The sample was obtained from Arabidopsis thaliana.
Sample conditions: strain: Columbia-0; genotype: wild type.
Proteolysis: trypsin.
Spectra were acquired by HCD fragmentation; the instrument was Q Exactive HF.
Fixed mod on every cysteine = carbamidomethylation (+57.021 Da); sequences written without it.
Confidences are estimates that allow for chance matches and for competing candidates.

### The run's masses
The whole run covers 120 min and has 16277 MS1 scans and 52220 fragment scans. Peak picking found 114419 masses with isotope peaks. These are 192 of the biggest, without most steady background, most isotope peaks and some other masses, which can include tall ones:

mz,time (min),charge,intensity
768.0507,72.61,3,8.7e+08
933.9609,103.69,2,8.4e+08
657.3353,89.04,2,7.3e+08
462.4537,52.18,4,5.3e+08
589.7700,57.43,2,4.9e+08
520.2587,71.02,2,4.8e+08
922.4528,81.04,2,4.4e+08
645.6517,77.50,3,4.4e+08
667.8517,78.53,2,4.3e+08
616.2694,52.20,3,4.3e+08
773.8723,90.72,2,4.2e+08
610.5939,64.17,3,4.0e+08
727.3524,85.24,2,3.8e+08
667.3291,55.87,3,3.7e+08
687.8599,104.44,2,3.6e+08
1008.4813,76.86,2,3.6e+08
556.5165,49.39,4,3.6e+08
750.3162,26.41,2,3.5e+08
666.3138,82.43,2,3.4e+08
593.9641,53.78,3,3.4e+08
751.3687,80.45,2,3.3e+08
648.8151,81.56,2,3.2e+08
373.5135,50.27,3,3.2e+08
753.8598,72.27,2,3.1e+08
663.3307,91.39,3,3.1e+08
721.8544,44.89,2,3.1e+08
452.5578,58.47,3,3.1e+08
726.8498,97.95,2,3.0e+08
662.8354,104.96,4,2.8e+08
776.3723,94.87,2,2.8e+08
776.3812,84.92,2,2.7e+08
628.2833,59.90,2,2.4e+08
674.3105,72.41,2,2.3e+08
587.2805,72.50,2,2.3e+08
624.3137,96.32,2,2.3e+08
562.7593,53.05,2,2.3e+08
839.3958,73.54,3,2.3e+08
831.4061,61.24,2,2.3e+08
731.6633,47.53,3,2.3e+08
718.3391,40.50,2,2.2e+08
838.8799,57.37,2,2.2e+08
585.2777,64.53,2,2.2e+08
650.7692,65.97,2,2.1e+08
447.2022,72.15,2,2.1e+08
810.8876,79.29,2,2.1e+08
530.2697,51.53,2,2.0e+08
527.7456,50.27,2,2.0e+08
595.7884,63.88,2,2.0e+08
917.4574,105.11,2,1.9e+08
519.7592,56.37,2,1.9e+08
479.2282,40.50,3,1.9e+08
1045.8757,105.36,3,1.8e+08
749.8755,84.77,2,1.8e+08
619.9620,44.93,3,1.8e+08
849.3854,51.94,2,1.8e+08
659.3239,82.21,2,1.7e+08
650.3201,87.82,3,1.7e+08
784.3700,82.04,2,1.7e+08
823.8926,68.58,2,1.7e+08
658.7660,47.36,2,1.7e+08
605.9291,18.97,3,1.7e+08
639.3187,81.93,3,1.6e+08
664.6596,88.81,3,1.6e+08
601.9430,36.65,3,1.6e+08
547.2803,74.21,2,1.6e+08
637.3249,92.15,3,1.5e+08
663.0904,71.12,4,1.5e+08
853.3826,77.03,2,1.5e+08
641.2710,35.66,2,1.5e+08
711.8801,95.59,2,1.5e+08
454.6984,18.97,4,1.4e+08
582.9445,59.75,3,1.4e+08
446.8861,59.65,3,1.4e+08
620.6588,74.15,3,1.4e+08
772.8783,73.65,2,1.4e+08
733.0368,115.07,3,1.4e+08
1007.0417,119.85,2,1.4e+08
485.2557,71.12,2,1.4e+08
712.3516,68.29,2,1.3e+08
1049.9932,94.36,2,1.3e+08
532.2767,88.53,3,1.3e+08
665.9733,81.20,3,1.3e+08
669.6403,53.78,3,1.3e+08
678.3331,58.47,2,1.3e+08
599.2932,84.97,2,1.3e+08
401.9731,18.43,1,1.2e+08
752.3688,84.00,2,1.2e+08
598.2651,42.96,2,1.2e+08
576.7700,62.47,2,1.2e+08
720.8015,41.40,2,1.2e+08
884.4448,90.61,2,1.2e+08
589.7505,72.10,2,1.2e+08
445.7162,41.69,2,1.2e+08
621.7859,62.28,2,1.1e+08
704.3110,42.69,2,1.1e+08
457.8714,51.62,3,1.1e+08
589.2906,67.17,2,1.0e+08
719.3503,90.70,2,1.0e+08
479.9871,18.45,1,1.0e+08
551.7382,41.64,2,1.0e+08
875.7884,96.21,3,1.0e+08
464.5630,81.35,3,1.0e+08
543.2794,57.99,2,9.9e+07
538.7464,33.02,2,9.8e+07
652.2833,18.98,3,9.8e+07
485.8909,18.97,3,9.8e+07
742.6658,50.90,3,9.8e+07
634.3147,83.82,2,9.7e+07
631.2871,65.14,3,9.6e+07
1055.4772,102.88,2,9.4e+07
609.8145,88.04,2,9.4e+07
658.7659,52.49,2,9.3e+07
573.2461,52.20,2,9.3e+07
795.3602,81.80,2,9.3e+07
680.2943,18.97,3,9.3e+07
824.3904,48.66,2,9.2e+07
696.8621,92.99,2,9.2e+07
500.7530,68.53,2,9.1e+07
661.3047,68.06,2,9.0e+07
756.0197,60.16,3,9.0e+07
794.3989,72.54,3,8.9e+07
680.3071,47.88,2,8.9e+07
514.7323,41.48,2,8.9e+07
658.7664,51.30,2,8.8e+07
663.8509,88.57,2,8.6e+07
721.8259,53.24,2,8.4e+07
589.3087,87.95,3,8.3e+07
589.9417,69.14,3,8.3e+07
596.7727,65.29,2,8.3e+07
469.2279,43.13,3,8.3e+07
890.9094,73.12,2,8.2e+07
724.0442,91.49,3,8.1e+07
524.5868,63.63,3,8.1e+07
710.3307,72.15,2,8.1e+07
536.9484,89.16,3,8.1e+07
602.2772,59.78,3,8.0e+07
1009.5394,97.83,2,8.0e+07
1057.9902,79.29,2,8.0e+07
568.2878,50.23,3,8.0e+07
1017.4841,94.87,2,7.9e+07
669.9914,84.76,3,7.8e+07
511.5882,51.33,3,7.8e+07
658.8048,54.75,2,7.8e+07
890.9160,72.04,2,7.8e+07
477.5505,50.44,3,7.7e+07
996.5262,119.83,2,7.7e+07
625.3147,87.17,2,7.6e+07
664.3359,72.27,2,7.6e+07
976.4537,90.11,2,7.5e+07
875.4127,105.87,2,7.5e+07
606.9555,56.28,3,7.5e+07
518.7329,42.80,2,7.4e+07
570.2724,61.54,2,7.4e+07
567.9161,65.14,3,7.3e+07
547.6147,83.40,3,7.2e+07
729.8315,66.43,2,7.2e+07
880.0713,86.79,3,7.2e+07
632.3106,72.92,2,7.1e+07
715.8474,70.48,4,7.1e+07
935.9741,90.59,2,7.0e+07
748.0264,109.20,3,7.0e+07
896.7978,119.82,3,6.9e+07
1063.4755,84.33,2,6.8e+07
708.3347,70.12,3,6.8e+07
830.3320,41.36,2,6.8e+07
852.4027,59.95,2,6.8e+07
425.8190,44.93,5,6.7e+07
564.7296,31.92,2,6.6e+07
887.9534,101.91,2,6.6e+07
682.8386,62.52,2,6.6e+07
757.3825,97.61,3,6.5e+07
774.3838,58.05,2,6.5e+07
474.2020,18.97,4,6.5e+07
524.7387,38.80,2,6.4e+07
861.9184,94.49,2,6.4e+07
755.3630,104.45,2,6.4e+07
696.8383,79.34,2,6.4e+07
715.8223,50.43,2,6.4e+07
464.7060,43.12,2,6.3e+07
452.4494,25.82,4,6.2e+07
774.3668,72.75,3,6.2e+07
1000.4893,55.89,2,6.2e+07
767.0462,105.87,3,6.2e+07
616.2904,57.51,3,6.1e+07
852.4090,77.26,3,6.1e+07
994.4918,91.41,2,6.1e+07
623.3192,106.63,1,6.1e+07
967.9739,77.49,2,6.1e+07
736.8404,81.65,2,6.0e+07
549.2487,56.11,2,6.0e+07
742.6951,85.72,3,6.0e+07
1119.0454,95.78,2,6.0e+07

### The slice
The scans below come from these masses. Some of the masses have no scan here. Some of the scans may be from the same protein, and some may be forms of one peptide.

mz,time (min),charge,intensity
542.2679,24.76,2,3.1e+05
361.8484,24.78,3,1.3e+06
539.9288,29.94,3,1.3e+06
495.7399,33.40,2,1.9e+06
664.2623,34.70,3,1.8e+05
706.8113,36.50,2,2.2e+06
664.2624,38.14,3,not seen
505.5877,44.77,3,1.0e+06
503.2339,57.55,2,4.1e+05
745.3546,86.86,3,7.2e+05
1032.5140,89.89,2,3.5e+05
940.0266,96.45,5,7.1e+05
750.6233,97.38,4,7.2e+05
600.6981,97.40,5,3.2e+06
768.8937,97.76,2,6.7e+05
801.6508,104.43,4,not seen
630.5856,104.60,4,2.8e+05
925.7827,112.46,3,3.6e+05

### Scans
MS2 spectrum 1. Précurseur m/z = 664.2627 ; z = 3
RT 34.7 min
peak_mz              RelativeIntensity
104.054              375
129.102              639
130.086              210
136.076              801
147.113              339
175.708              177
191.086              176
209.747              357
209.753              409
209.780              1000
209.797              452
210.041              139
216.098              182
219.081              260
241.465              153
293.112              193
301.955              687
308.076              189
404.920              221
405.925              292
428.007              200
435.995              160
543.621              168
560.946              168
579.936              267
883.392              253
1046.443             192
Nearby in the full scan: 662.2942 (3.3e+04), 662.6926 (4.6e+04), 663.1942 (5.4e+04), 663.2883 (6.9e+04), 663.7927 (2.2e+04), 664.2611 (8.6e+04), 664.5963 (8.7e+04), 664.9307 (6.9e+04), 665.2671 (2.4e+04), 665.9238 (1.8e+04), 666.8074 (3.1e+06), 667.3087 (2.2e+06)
Plausible peptides:
- MSQCM[+15.9949]YQYGDGHGSPEK | good, 85%
Protein: Tricyclene synthase, chloroplastic (TPS10, Q9ZUH4)
Explained peaks: y1 at 147.113; y9 at 883.392; y10 at 1046.443; b2 at 219.081; y1-H2O at 129.102; y1-NH3 at 130.086; a2 at 191.086; Imm-M at 104.054; Imm-Y at 136.076

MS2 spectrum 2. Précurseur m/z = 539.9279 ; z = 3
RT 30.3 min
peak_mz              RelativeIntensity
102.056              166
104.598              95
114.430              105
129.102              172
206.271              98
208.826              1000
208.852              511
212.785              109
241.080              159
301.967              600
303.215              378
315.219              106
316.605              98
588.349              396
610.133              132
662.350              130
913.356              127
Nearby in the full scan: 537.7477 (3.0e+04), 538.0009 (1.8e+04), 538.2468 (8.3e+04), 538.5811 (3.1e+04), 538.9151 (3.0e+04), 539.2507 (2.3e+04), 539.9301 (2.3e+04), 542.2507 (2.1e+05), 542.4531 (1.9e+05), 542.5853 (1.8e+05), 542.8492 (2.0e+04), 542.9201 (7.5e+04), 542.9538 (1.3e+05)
Plausible peptides: no peptide assigned

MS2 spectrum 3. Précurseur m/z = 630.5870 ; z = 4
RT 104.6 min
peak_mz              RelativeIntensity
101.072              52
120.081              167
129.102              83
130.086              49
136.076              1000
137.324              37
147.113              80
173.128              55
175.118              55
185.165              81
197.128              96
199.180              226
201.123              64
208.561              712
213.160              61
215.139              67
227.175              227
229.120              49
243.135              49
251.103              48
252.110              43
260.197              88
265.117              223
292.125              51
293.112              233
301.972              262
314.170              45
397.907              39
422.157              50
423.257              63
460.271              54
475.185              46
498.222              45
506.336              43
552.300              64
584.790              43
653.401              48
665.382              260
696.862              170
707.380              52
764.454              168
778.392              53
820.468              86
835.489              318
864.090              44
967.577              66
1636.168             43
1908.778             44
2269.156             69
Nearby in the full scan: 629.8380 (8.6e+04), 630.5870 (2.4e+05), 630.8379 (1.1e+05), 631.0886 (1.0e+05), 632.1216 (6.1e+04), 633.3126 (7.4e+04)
Plausible peptides:
- NHKDVLIVVDSGDYQAVLEYLK selected as M+1 | firm, 99%
Protein: hypothetical protein (AT9943_LOCUS8524, A0A7G2EHA6)
Explained peaks: y1 at 147.113; y2 at 260.197; y3 at 423.257; y4 at 552.300; y5 at 665.382; y6 at 764.454; y7 at 835.489; b2 at 252.110; b6 at 707.380; b7 at 820.468; b8^2+ at 460.271; b13^2+ at 696.862; b14^2+ at 778.392; y1-H2O at 129.102; y1-NH3 at 130.086; internal VL-CO at 185.165; internal LI-CO at 199.180; internal VL at 213.160; internal LE-CO at 215.139; internal LI at 227.175; internal LE at 243.135; internal EY-CO at 265.117; internal EY at 293.112; internal VVD at 314.170; Imm-Q at 101.072; Imm-Y at 136.076

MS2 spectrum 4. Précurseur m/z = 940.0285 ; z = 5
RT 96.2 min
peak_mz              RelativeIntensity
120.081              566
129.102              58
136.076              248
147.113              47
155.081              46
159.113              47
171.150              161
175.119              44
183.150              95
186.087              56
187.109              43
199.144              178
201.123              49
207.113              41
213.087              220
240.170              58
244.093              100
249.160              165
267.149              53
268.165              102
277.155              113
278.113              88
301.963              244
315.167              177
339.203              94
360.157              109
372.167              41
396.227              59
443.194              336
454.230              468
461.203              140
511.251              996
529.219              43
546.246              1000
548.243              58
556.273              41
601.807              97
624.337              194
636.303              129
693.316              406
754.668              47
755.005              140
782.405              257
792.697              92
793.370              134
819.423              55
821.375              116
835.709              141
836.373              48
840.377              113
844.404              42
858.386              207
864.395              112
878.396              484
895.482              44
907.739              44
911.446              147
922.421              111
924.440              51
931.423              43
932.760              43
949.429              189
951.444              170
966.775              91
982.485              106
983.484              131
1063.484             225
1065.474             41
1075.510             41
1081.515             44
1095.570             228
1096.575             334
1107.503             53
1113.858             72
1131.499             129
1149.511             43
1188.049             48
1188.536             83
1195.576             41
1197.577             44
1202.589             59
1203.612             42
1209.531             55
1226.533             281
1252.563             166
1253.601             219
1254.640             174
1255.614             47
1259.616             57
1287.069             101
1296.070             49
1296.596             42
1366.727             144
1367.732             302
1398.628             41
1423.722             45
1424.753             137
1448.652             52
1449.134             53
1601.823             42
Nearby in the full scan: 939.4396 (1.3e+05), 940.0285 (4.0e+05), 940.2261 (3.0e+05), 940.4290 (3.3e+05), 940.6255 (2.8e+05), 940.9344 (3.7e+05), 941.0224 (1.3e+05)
Plausible peptides:
- AYHSLFMHNM[+15.9949]CIRPTQEELESFGTPDFTIYNAGQFPCNR selected as M+1 | tentative, 50%
- AYHSLFM[+15.9949]HNMCIRPTQEELESFGTPDFTIYNAGQFPCNR selected as M+1 | tentative, 40%
Protein: Phosphoenolpyruvate carboxykinase (ATP) 1 (PCK1, Q9T074)
Explained peaks for the first candidate: y1 at 175.119; y4 at 546.246; y5 at 693.316; y6 at 821.375; y7 at 878.396; y8 at 949.429; y9 at 1063.484; y10 at 1226.533; b3 at 372.167; b18^2+ at 1131.499; b18^3+ at 754.668; b19^2+ at 1188.049; b20^2+ at 1252.563; b21^2+ at 1296.070; b21^3+ at 864.395; b24^2+ at 1448.652; y4-NH3 at 529.219; b21-H2O^2+ at 1287.069; a2 at 207.113; internal PDF at 360.157; internal TPDF at 461.203; Imm-F at 120.081; Imm-Y at 136.076; b18^3+ M+1 at 755.005

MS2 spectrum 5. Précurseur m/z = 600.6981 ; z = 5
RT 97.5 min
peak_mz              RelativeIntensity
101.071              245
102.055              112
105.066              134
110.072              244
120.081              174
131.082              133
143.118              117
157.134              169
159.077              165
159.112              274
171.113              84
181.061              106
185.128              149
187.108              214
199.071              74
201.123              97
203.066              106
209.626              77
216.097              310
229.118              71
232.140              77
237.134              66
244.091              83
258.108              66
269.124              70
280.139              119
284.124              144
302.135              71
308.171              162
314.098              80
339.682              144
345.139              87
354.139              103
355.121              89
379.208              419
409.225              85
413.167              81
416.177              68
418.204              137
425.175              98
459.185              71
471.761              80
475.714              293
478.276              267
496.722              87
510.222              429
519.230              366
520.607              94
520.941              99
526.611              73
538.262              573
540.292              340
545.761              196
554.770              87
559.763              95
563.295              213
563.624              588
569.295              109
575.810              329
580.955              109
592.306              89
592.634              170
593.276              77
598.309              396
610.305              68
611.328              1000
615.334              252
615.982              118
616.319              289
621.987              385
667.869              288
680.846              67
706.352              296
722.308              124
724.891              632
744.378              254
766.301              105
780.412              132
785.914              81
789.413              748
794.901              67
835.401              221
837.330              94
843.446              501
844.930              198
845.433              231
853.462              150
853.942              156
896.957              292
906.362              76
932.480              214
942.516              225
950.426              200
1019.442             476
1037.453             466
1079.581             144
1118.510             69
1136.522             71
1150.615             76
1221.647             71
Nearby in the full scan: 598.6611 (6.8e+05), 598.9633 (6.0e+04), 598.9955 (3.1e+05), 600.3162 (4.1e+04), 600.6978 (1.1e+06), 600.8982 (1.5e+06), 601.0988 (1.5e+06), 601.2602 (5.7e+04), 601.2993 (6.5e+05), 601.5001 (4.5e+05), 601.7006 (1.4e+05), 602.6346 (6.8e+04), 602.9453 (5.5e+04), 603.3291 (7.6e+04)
Plausible peptides:
- LASHEPAEDSVASQENIAAHVVEHVFGR | firm, 99%
Protein: AP3-complex subunit beta-A (AP3BA, Q9M2T1)
Explained peaks: y2 at 232.140; y3 at 379.208; y4 at 478.276; y5 at 615.334; y5^2+ at 308.171; y6 at 744.378; y7 at 843.446; y8 at 942.516; y8^2+ at 471.761; y9 at 1079.581; y9^2+ at 540.292; y10 at 1150.615; y10^2+ at 575.810; y11 at 1221.647; y11^2+ at 611.328; y12^2+ at 667.869; y13^2+ at 724.891; y14^2+ at 789.413; y14^3+ at 526.611; y15^3+ at 569.295; y16^2+ at 896.957; y16^3+ at 598.309; y17^2+ at 932.480; y17^3+ at 621.987; b2 at 185.128; b5 at 538.262; b7 at 706.352; b8 at 835.401; b8^2+ at 418.204; b9 at 950.426; b9^2+ at 475.714; b10 at 1037.453; b10^2+ at 519.230; b11 at 1136.522; y14-H2O^2+ at 780.412; y15-NH3^2+ at 844.930; b10-H2O at 1019.442; b10-H2O^2+ at 510.222; b11-H2O at 1118.510; b11-H2O^2+ at 559.763; a2 at 157.134; internal AS-CO at 131.082; internal VA-CO at 143.118; internal AS at 159.077; internal SV-CO at 159.112; internal VA at 171.113; internal SV at 187.108; internal VE-CO at 201.123; internal DS at 203.066; internal SQ at 216.097; internal VE at 229.118; internal HV at 237.134; internal EN at 244.091; internal QE at 258.108; internal AAH at 280.139; internal DSV-H2O at 284.124; internal DSV at 302.135; internal SQE at 345.139; internal SHE at 354.139; internal PAED at 413.167; internal ASQE at 416.177; internal ASHE at 425.175; internal SQEN at 459.185; Imm-Q at 101.071; Imm-E at 102.055; Imm-H at 110.072; Imm-F at 120.081; y15-NH3^2+ M+1 at 845.433

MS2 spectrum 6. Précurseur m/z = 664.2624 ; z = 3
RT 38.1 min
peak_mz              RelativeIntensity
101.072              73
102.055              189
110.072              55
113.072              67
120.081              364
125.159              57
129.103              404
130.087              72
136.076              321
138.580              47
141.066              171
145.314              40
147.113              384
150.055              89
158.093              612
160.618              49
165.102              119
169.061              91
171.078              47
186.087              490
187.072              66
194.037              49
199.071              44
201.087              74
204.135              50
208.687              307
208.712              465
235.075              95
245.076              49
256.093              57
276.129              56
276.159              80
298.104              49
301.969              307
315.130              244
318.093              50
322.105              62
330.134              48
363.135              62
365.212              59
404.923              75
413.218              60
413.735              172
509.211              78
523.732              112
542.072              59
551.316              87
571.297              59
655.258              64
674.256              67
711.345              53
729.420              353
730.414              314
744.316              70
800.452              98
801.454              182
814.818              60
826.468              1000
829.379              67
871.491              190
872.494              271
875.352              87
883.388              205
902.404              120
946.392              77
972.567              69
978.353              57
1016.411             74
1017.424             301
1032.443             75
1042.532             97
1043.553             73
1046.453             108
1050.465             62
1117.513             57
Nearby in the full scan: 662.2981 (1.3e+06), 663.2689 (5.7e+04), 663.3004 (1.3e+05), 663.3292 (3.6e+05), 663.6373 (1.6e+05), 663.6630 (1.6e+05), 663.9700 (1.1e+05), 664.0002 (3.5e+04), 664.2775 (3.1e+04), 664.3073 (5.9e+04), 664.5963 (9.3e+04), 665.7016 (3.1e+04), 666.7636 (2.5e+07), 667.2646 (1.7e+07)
The same precursor as scan 1, but 3 min later. A modification may sit on another residue here, which would move the fragments between the two sites. The peaks in common include that scan's y1, y9 and y10.
Plausible peptides:
- M[+15.9949]SQCMYQYGDGHGSPEK | good, 85%
Protein: Tricyclene synthase, chloroplastic (TPS10, Q9ZUH4)
Explained peaks: y1 at 147.113; y2 at 276.159; y2^2+ at 138.580; y7 at 711.345; y9 at 883.388; y10 at 1046.453; y10^2+ at 523.732; y14^2+ at 814.818; b2 at 235.075; b3 at 363.135; y1-H2O at 129.103; y1-NH3 at 130.087; b2-CH4SO at 171.078; Imm-Q at 101.072; Imm-E at 102.055; Imm-H at 110.072; Imm-Y at 136.076

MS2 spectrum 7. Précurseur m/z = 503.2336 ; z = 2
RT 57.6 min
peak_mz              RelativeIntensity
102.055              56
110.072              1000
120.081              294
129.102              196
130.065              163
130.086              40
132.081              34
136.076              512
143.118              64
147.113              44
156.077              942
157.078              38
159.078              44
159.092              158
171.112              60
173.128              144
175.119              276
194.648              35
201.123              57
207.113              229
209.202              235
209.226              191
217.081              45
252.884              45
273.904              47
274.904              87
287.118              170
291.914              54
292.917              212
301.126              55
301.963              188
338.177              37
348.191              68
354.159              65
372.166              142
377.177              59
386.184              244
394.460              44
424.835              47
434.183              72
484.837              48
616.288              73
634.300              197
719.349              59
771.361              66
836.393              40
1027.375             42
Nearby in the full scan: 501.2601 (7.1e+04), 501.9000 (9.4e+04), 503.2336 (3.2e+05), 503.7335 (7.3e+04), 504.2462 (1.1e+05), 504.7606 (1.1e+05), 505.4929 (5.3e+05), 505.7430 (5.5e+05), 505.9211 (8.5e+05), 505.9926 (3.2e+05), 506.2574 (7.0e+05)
Plausible peptides:
- AYHSLFMH | firm, 98%
Protein: Phosphoenolpyruvate carboxykinase (ATP) 1 (PCK1, Q9T074) (or a close relative)
Explained peaks: y1 at 156.077; y2 at 287.118; y3 at 434.183; y5 at 634.300; y6 at 771.361; y6^2+ at 386.184; b3 at 372.166; b6 at 719.349; y5-H2O at 616.288; y6-H2O^2+ at 377.177; b3-H2O at 354.159; a2 at 207.113; internal SL-CO at 173.128; internal SL at 201.123; internal SLF at 348.191; Imm-H at 110.072; Imm-F at 120.081; Imm-Y at 136.076; y1 M+1 at 157.078

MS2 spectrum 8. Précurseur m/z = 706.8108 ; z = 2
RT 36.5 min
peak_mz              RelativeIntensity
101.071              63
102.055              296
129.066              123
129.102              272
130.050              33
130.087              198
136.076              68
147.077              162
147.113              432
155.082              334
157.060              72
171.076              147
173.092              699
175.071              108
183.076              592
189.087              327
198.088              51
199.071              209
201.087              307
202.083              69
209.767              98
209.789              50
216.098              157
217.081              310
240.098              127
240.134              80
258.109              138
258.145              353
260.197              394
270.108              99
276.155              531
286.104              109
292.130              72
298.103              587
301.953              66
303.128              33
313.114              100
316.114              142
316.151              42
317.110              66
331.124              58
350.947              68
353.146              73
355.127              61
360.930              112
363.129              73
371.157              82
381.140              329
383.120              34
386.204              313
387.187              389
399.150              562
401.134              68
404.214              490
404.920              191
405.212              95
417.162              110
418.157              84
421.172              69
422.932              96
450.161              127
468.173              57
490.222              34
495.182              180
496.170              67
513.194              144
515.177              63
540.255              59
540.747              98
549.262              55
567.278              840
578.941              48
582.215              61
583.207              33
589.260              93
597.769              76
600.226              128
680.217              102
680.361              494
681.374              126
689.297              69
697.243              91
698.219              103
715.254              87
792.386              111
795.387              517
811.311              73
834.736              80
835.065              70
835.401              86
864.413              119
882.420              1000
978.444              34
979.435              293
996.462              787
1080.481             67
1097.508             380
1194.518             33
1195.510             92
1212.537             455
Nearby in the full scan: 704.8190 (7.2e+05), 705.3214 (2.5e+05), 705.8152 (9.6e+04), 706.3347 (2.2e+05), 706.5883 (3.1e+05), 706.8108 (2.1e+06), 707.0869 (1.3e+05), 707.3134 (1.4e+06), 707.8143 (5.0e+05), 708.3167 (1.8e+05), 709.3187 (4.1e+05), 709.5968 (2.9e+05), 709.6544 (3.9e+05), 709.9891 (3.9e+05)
Plausible peptides:
- EADTNSDLYQEK | firm, 99%
Protein: 1-phosphatidylinositol-3-phosphate 5-kinase FAB1B (FAB1B, Q9LUM0)
Explained peaks: y1 at 147.113; y2 at 276.155; y3 at 404.214; y4 at 567.278; y5 at 680.361; y6 at 795.387; y7 at 882.420; y8 at 996.462; y9 at 1097.508; y9^2+ at 549.262; y10 at 1212.537; b2 at 201.087; b3 at 316.114; b4 at 417.162; y1-H2O at 129.102; y1-NH3 at 130.087; y2-H2O at 258.145; y3-H2O at 386.204; y3-NH3 at 387.187; y7-H2O at 864.413; y8-H2O at 978.444; y8-NH3 at 979.435; y8-NH3^2+ at 490.222; y9-NH3 at 1080.481; y9-H2O^2+ at 540.255; y9-NH3^2+ at 540.747; y10-H2O at 1194.518; y10-NH3 at 1195.510; y10-H2O^2+ at 597.769; b2-H2O at 183.076; b3-H2O at 298.103; b4-H2O at 399.150; b5-H2O at 513.194; b6-H2O at 600.226; b7-H2O at 715.254; a1 at 102.055; a2 at 173.092; internal DT-CO at 189.087; internal TN-H2O at 198.088; internal DT-H2O at 199.071; internal NS at 202.083; internal TN at 216.098; internal DT at 217.081; internal QE-H2O at 240.098; internal QE at 258.109; internal YQ at 292.130; internal TNS at 303.128; internal DTN-H2O at 313.114; internal SDL at 316.151; internal NSD at 317.110; internal DTN at 331.124; internal LYQ at 405.212; internal DTNS at 418.157; internal YQE at 421.172; Imm-Q at 101.071; Imm-Y at 136.076

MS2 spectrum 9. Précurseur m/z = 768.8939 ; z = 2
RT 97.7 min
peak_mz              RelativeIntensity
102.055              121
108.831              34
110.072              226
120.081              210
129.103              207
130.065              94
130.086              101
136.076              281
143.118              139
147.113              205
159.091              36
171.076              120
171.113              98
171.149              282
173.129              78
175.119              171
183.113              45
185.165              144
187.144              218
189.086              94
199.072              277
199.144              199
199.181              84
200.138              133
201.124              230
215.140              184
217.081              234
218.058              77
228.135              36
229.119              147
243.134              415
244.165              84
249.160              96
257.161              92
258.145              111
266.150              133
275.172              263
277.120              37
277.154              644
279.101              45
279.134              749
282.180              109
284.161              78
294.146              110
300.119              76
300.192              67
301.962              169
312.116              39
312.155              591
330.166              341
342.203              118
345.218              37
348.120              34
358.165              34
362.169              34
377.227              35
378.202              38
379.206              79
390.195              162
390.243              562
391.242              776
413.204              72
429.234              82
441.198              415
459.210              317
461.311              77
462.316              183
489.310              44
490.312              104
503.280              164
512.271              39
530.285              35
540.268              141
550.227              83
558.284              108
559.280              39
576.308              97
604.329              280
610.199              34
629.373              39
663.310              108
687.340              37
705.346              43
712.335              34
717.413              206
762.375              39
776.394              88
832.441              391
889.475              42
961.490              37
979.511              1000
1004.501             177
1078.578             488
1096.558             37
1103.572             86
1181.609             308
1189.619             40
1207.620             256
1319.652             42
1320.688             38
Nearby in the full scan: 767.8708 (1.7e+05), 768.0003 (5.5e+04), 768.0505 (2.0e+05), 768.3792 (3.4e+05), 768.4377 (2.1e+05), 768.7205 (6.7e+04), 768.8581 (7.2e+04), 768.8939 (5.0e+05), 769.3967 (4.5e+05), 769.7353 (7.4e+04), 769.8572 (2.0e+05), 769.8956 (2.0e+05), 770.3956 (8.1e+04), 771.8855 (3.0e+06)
Plausible peptides:
- ESLEVFDLTLDQK | firm, 99%
Protein: Indole-3-acetic acid-amido synthetase GH3.5 (GH3.5, O81829)
Explained peaks: y1 at 147.113; y2 at 275.172; y3 at 390.195; y4 at 503.280; y5 at 604.329; y6 at 717.413; y7 at 832.441; y8 at 979.511; y9 at 1078.578; y10 at 1207.620; b2 at 217.081; b3 at 330.166; b4 at 459.210; b5 at 558.284; b6 at 705.346; y1-H2O at 129.103; y1-NH3 at 130.086; y2-H2O at 257.161; y2-NH3 at 258.145; y8-H2O at 961.490; y10-H2O at 1189.619; b2-H2O at 199.072; b3-H2O at 312.155; b4-H2O at 441.198; b5-H2O at 540.268; b6-H2O at 687.340; a1 at 102.055; a2 at 189.086; a5 at 530.285; internal SL-CO at 173.129; internal SL-H2O at 183.113; internal LT-CO at 187.144; internal SL at 201.124; internal LT at 215.140; internal EV at 229.119; internal LE at 243.134; internal LEV at 342.203; internal VFD at 362.169; internal SLEV at 429.234; Imm-F at 120.081

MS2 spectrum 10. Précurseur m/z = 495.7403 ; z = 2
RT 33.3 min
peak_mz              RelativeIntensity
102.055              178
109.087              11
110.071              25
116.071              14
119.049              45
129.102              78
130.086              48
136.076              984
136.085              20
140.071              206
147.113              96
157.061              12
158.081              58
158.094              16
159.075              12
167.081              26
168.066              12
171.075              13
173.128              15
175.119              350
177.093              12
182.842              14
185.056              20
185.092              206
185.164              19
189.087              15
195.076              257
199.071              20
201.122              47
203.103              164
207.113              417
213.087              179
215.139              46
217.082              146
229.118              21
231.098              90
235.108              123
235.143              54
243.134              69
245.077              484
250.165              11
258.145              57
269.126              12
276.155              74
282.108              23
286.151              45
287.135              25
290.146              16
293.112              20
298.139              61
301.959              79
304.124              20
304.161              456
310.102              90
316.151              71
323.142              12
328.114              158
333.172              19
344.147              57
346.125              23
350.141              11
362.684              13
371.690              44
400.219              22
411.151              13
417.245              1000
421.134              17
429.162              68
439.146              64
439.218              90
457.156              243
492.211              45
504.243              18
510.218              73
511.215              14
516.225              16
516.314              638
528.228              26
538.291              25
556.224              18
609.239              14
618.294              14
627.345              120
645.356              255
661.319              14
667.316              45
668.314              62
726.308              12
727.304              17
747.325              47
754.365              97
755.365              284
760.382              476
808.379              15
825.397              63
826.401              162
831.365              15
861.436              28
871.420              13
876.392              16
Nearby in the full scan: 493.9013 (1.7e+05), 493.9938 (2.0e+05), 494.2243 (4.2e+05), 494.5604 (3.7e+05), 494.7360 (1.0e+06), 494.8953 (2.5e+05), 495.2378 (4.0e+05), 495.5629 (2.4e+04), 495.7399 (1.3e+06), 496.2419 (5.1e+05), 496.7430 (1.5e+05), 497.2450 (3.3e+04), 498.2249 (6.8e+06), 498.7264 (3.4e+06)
Plausible peptides:
- ETDEVIER | firm, 99%
Protein: 1-phosphatidylinositol-3-phosphate 5-kinase FAB1B (FAB1B, Q9LUM0)
Explained peaks: y1 at 175.119; y2 at 304.161; y3 at 417.245; y4 at 516.314; y5 at 645.356; y6 at 760.382; y7 at 861.436; b2 at 231.098; b3 at 346.125; y1-NH3 at 158.094; y2-H2O at 286.151; y2-NH3 at 287.135; y3-NH3 at 400.219; y5-H2O at 627.345; y6-H2O^2+ at 371.690; b2-H2O at 213.087; b3-H2O at 328.114; b4-H2O at 457.156; b5-H2O at 556.224; a1 at 102.055; a2 at 203.103; internal TD-CO at 189.087; internal TD-H2O at 199.071; internal EV-CO at 201.122; internal IE-CO at 215.139; internal TD at 217.082; internal EV at 229.118; internal IE at 243.134; internal DE at 245.077; internal DEV at 344.147

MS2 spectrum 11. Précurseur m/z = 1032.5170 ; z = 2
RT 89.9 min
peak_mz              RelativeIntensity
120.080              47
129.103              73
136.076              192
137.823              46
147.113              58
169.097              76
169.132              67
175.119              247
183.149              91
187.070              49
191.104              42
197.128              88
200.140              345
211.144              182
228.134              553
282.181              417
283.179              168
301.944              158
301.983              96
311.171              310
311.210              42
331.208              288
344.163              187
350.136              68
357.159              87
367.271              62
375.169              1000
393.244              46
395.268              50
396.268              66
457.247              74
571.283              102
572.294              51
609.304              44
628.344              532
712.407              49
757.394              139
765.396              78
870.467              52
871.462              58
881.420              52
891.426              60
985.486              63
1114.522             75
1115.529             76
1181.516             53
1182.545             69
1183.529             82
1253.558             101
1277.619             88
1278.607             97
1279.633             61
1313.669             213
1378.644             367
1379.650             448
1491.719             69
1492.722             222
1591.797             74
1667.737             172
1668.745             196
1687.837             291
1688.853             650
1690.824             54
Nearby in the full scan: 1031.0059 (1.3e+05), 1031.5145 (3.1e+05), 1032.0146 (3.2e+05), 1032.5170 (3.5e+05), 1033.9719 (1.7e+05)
Plausible peptides:
- NIM[+15.9949]PVITYEDIEPEINR selected as M+2 | firm, 99%
Protein: Indole-3-acetic acid-amido synthetase GH3.5 (GH3.5, O81829)
Explained peaks: y1 at 175.119; y5 at 628.344; y6 at 757.394; y7 at 870.467; y8 at 985.486; y9 at 1114.522; y10 at 1277.619; y11 at 1378.644; y12 at 1491.719; y14 at 1687.837; b2 at 228.134; b3 at 375.169; b5 at 571.283; b3-CH4SO at 311.171; b3-H2O at 357.159; a2 at 200.140; internal PV-CO at 169.132; internal PV at 197.128; internal M[+15.9949]PV at 344.163; internal IM[+15.9949]PV at 457.247; Imm-Y at 136.076; y7 M+1 at 871.462; y9 M+1 at 1115.529; y11 M+1 at 1379.650; y12 M+1 at 1492.722; y14 M+1 at 1688.853

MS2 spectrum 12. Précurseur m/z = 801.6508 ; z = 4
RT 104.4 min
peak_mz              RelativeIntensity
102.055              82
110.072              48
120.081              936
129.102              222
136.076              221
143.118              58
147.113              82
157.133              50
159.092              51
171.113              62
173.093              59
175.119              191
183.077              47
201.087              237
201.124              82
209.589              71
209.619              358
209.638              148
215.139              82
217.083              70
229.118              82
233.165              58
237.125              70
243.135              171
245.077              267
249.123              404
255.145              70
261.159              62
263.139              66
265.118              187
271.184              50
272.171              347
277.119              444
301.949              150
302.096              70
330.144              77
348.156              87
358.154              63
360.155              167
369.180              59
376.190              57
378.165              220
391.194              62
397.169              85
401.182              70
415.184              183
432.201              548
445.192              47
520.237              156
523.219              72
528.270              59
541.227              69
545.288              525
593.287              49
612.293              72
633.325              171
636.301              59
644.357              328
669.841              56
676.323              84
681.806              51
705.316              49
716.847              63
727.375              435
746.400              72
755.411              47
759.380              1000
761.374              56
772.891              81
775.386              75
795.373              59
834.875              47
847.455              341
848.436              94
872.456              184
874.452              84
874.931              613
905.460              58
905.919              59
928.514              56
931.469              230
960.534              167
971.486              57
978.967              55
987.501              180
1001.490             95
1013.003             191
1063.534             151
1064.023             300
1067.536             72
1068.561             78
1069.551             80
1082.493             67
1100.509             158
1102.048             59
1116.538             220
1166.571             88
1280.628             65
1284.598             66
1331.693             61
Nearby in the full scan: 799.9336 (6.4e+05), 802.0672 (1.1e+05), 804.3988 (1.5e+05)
Plausible peptides:
- EAFAEASSHAVSDKPSVIFIDEIDVLCPR selected as M+1 | good, 90%
Protein: Cell division control protein 48 homolog B (CDC48B, Q9ZPR1)
Explained peaks: y1 at 175.119; y2 at 272.171; y3 at 432.201; y4 at 545.288; y5 at 644.357; y6 at 759.380; y7 at 872.456; y8 at 1001.490; y9 at 1116.538; b2 at 201.087; b3 at 348.156; b11 at 1100.509; b19^2+ at 987.501; y2-NH3 at 255.145; y3-NH3 at 415.184; y4-NH3 at 528.270; b2-H2O at 183.077; b3-H2O at 330.144; b4-H2O at 401.182; b11-H2O at 1082.493; b19-NH3^2+ at 978.967; a1 at 102.055; a2 at 173.093; internal FID at 376.190; Imm-H at 110.072; Imm-F at 120.081

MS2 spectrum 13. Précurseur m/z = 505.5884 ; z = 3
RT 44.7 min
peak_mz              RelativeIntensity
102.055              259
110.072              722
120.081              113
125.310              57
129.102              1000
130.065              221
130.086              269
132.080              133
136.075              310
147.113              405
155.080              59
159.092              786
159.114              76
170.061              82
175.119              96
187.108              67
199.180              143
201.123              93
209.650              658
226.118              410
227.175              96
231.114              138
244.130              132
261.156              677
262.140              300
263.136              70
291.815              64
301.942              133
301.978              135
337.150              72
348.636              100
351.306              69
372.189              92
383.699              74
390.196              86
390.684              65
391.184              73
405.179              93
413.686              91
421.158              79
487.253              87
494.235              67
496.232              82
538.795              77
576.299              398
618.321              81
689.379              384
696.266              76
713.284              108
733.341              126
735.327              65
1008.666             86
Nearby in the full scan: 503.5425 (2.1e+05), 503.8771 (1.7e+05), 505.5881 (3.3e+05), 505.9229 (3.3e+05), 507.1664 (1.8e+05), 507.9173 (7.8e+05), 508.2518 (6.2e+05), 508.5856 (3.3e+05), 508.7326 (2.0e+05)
Plausible peptides:
- WDHHHLLSVENK | firm, 99%
Protein: Tricyclene synthase, chloroplastic (TPS10, Q9ZUH4)
Explained peaks: y1 at 147.113; y2 at 261.156; y3 at 390.196; y5 at 576.299; y6 at 689.379; y9^2+ at 538.795; b5 at 713.284; b6^2+ at 413.686; y1-H2O at 129.102; y1-NH3 at 130.086; y2-NH3 at 244.130; y3-H2O at 372.189; b3-H2O at 421.158; internal SV-CO at 159.114; internal SV at 187.108; internal LL-CO at 199.180; internal LS at 201.123; internal LL at 227.175; Imm-E at 102.055; Imm-H at 110.072; Imm-W at 159.092

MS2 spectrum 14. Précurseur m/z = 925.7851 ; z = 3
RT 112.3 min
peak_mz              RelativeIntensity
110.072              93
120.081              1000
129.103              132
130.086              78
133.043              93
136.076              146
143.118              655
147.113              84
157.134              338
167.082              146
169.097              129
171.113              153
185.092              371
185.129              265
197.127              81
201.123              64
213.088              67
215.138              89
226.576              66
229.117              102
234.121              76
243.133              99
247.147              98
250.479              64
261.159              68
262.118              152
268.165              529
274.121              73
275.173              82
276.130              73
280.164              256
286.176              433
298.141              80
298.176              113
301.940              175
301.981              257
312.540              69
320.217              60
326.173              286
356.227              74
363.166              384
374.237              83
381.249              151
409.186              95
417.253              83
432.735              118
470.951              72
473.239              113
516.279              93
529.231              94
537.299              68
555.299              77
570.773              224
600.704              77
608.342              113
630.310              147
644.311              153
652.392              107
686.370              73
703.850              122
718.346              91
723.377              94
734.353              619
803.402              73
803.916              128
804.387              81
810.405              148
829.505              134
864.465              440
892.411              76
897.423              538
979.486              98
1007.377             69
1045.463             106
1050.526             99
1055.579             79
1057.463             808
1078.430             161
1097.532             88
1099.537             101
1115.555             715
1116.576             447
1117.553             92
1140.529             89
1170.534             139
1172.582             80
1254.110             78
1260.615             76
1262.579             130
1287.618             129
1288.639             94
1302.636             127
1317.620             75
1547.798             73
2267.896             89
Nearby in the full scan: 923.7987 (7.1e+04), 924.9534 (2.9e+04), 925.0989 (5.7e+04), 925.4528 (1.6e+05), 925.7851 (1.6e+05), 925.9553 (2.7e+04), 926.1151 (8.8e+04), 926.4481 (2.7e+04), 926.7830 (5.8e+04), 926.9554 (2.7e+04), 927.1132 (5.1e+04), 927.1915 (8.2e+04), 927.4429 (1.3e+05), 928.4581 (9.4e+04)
Plausible peptides:
- AVPSLFAPHFENFFICSSDAYQVK selected as M+1 | fair, 65%
- AVPSLFAPHFEN[+0.9840]FFICSSDAYQVK | speculative, 30%
Protein: AP3-complex subunit beta-A (AP3BA, Q9M2T1)
Explained peaks for the first candidate: y1 at 147.113; y3 at 374.237; y4 at 537.299; y5 at 608.342; y6 at 723.377; y7 at 810.405; y8 at 897.423; y9 at 1057.463; y9^2+ at 529.231; y10 at 1170.534; y11 at 1317.620; y21^2+ at 1254.110; y22^2+ at 1302.636; b2 at 171.113; b3 at 268.165; y1-H2O at 129.103; y1-NH3 at 130.086; y3-H2O at 356.227; a2 at 143.118; internal PSL-H2O at 280.164; internal PSL at 298.176; internal AYQ at 363.166; internal NFF at 409.186; internal PSLFA at 516.279; Imm-H at 110.072; Imm-F at 120.081; Imm-C(cam) at 133.043; Imm-Y at 136.076

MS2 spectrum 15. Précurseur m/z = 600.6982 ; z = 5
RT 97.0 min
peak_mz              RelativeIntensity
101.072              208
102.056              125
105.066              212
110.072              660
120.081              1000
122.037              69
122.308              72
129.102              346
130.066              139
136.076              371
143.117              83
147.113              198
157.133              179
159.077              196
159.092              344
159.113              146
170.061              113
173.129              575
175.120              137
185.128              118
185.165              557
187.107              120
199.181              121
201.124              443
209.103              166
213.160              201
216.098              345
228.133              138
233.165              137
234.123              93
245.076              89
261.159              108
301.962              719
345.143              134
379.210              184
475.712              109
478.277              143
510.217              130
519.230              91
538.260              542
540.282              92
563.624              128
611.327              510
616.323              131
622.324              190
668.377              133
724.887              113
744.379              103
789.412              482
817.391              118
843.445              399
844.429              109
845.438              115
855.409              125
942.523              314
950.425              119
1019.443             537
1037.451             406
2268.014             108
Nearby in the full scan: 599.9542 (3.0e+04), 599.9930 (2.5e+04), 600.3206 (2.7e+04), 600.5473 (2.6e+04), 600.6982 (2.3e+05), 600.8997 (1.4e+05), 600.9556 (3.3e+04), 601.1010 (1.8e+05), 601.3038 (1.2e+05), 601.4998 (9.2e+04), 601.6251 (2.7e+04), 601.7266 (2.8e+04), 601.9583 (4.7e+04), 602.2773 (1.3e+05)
Same precursor as scan 5. Recurring here: that scan's y4, y6, y7, y8, y9^2+, y11^2+, y13^2+ and y14^2+.
Plausible peptides:
- LASHEPAEDSVASQENIAAHVVEHVFGR | firm, 99%
Protein: AP3-complex subunit beta-A (AP3BA, Q9M2T1)
Explained peaks: y1 at 175.120; y3 at 379.210; y4 at 478.277; y6 at 744.379; y7 at 843.445; y8 at 942.523; y9^2+ at 540.282; y11^2+ at 611.327; y13^2+ at 724.887; y14^2+ at 789.412; b2 at 185.128; b5 at 538.260; b9 at 950.425; b9^2+ at 475.712; b10 at 1037.451; b10^2+ at 519.230; y15-H2O^2+ at 844.429; b8-H2O at 817.391; b10-H2O at 1019.443; b10-H2O^2+ at 510.217; a2 at 157.133; internal AS at 159.077; internal SV-CO at 159.113; internal SV at 187.107; internal AH at 209.103; internal SQ at 216.098; internal NI at 228.133; internal ED at 245.076; internal SQE at 345.143; Imm-Q at 101.072; Imm-E at 102.056; Imm-H at 110.072; Imm-F at 120.081

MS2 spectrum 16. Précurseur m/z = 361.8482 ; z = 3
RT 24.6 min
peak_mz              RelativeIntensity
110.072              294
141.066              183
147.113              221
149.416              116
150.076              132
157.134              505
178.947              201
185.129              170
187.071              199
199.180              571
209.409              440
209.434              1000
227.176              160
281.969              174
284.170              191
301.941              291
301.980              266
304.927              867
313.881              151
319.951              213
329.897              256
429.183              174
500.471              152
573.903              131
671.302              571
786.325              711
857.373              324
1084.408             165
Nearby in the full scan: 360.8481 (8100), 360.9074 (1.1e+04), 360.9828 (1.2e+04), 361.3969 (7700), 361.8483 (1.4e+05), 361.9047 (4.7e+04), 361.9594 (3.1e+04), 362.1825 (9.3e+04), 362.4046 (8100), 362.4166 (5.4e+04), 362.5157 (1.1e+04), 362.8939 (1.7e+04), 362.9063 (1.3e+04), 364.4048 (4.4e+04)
Plausible peptides:
- ILADEEEHK | firm, 99%
Protein: DNA-directed RNA polymerase II subunit RPB1 (NRPB1, P18616)
Explained peaks: y1 at 147.113; y2 at 284.170; y5 at 671.302; y6 at 786.325; y7 at 857.373; y7^2+ at 429.183; b2 at 227.176; a2 at 199.180; Imm-H at 110.072

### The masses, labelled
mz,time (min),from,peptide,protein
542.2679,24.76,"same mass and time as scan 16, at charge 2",ILADEEEHK,NRPB1
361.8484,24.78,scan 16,ILADEEEHK,NRPB1
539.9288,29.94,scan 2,unknown,-
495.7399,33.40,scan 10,ETDEVIER,FAB1B
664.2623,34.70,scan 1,MSQCM[+15.9949]YQYGDGHGSPEK,TPS10
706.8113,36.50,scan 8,EADTNSDLYQEK,FAB1B
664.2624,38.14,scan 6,M[+15.9949]SQCMYQYGDGHGSPEK,TPS10
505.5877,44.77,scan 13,WDHHHLLSVENK,TPS10
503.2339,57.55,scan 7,AYHSLFMH,PCK1 (or a close relative)
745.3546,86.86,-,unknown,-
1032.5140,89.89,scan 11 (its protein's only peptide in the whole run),NIM[+15.9949]PVITYEDIEPEINR selected as M+2,GH3.5 (rests on one peptide)
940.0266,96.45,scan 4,AYHSLFMHNM[+15.9949]CIRPTQEELESFGTPDFTIYNAGQFPCNR selected as M+1 (site uncertain),PCK1
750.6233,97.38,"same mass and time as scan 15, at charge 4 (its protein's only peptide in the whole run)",LASHEPAEDSVASQENIAAHVVEHVFGR,AP3BA (rests on one peptide)
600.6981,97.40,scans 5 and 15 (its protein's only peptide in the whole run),LASHEPAEDSVASQENIAAHVVEHVFGR,AP3BA (rests on one peptide)
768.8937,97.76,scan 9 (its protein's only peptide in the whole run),ESLEVFDLTLDQK,GH3.5 (rests on one peptide)
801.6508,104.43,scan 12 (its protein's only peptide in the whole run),EAFAEASSHAVSDKPSVIFIDEIDVLCPR selected as M+1,CDC48B (rests on one peptide)
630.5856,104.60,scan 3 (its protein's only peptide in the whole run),NHKDVLIVVDSGDYQAVLEYLK selected as M+1,hypothetical protein (A0A7G2EHA6) (rests on one peptide)
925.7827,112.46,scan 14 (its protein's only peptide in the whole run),AVPSLFAPHFENFFICSSDAYQVK selected as M+1 (uncertain),AP3BA (rests on one peptide)

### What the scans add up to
- Scans 1, 6 and 13: 2 peptides of Tricyclene synthase, chloroplastic (TPS10, Q9ZUH4). These scans cover residues 56-67 and 557-573 of its 591 residues.
- Scans 4 and 7: 2 peptides of Phosphoenolpyruvate carboxykinase (ATP) 1 (PCK1, Q9T074). These scans cover residues 263-301 of its 671 residues. 1 of the peptides could also come from a close relative.
- Scans 5, 14 and 15: 2 peptides of AP3-complex subunit beta-A (AP3BA, Q9M2T1). These scans cover residues 274-297 and 514-541 of its 987 residues.
- Scans 8 and 10: 2 peptides of 1-phosphatidylinositol-3-phosphate 5-kinase FAB1B (FAB1B, Q9LUM0). These scans cover residues 1053-1060 and 1208-1219 of its 1791 residues.
- Scans 9 and 11: 2 peptides of Indole-3-acetic acid-amido synthetase GH3.5 (GH3.5, O81829). These scans cover residues 8-20 and 72-88 of its 612 residues.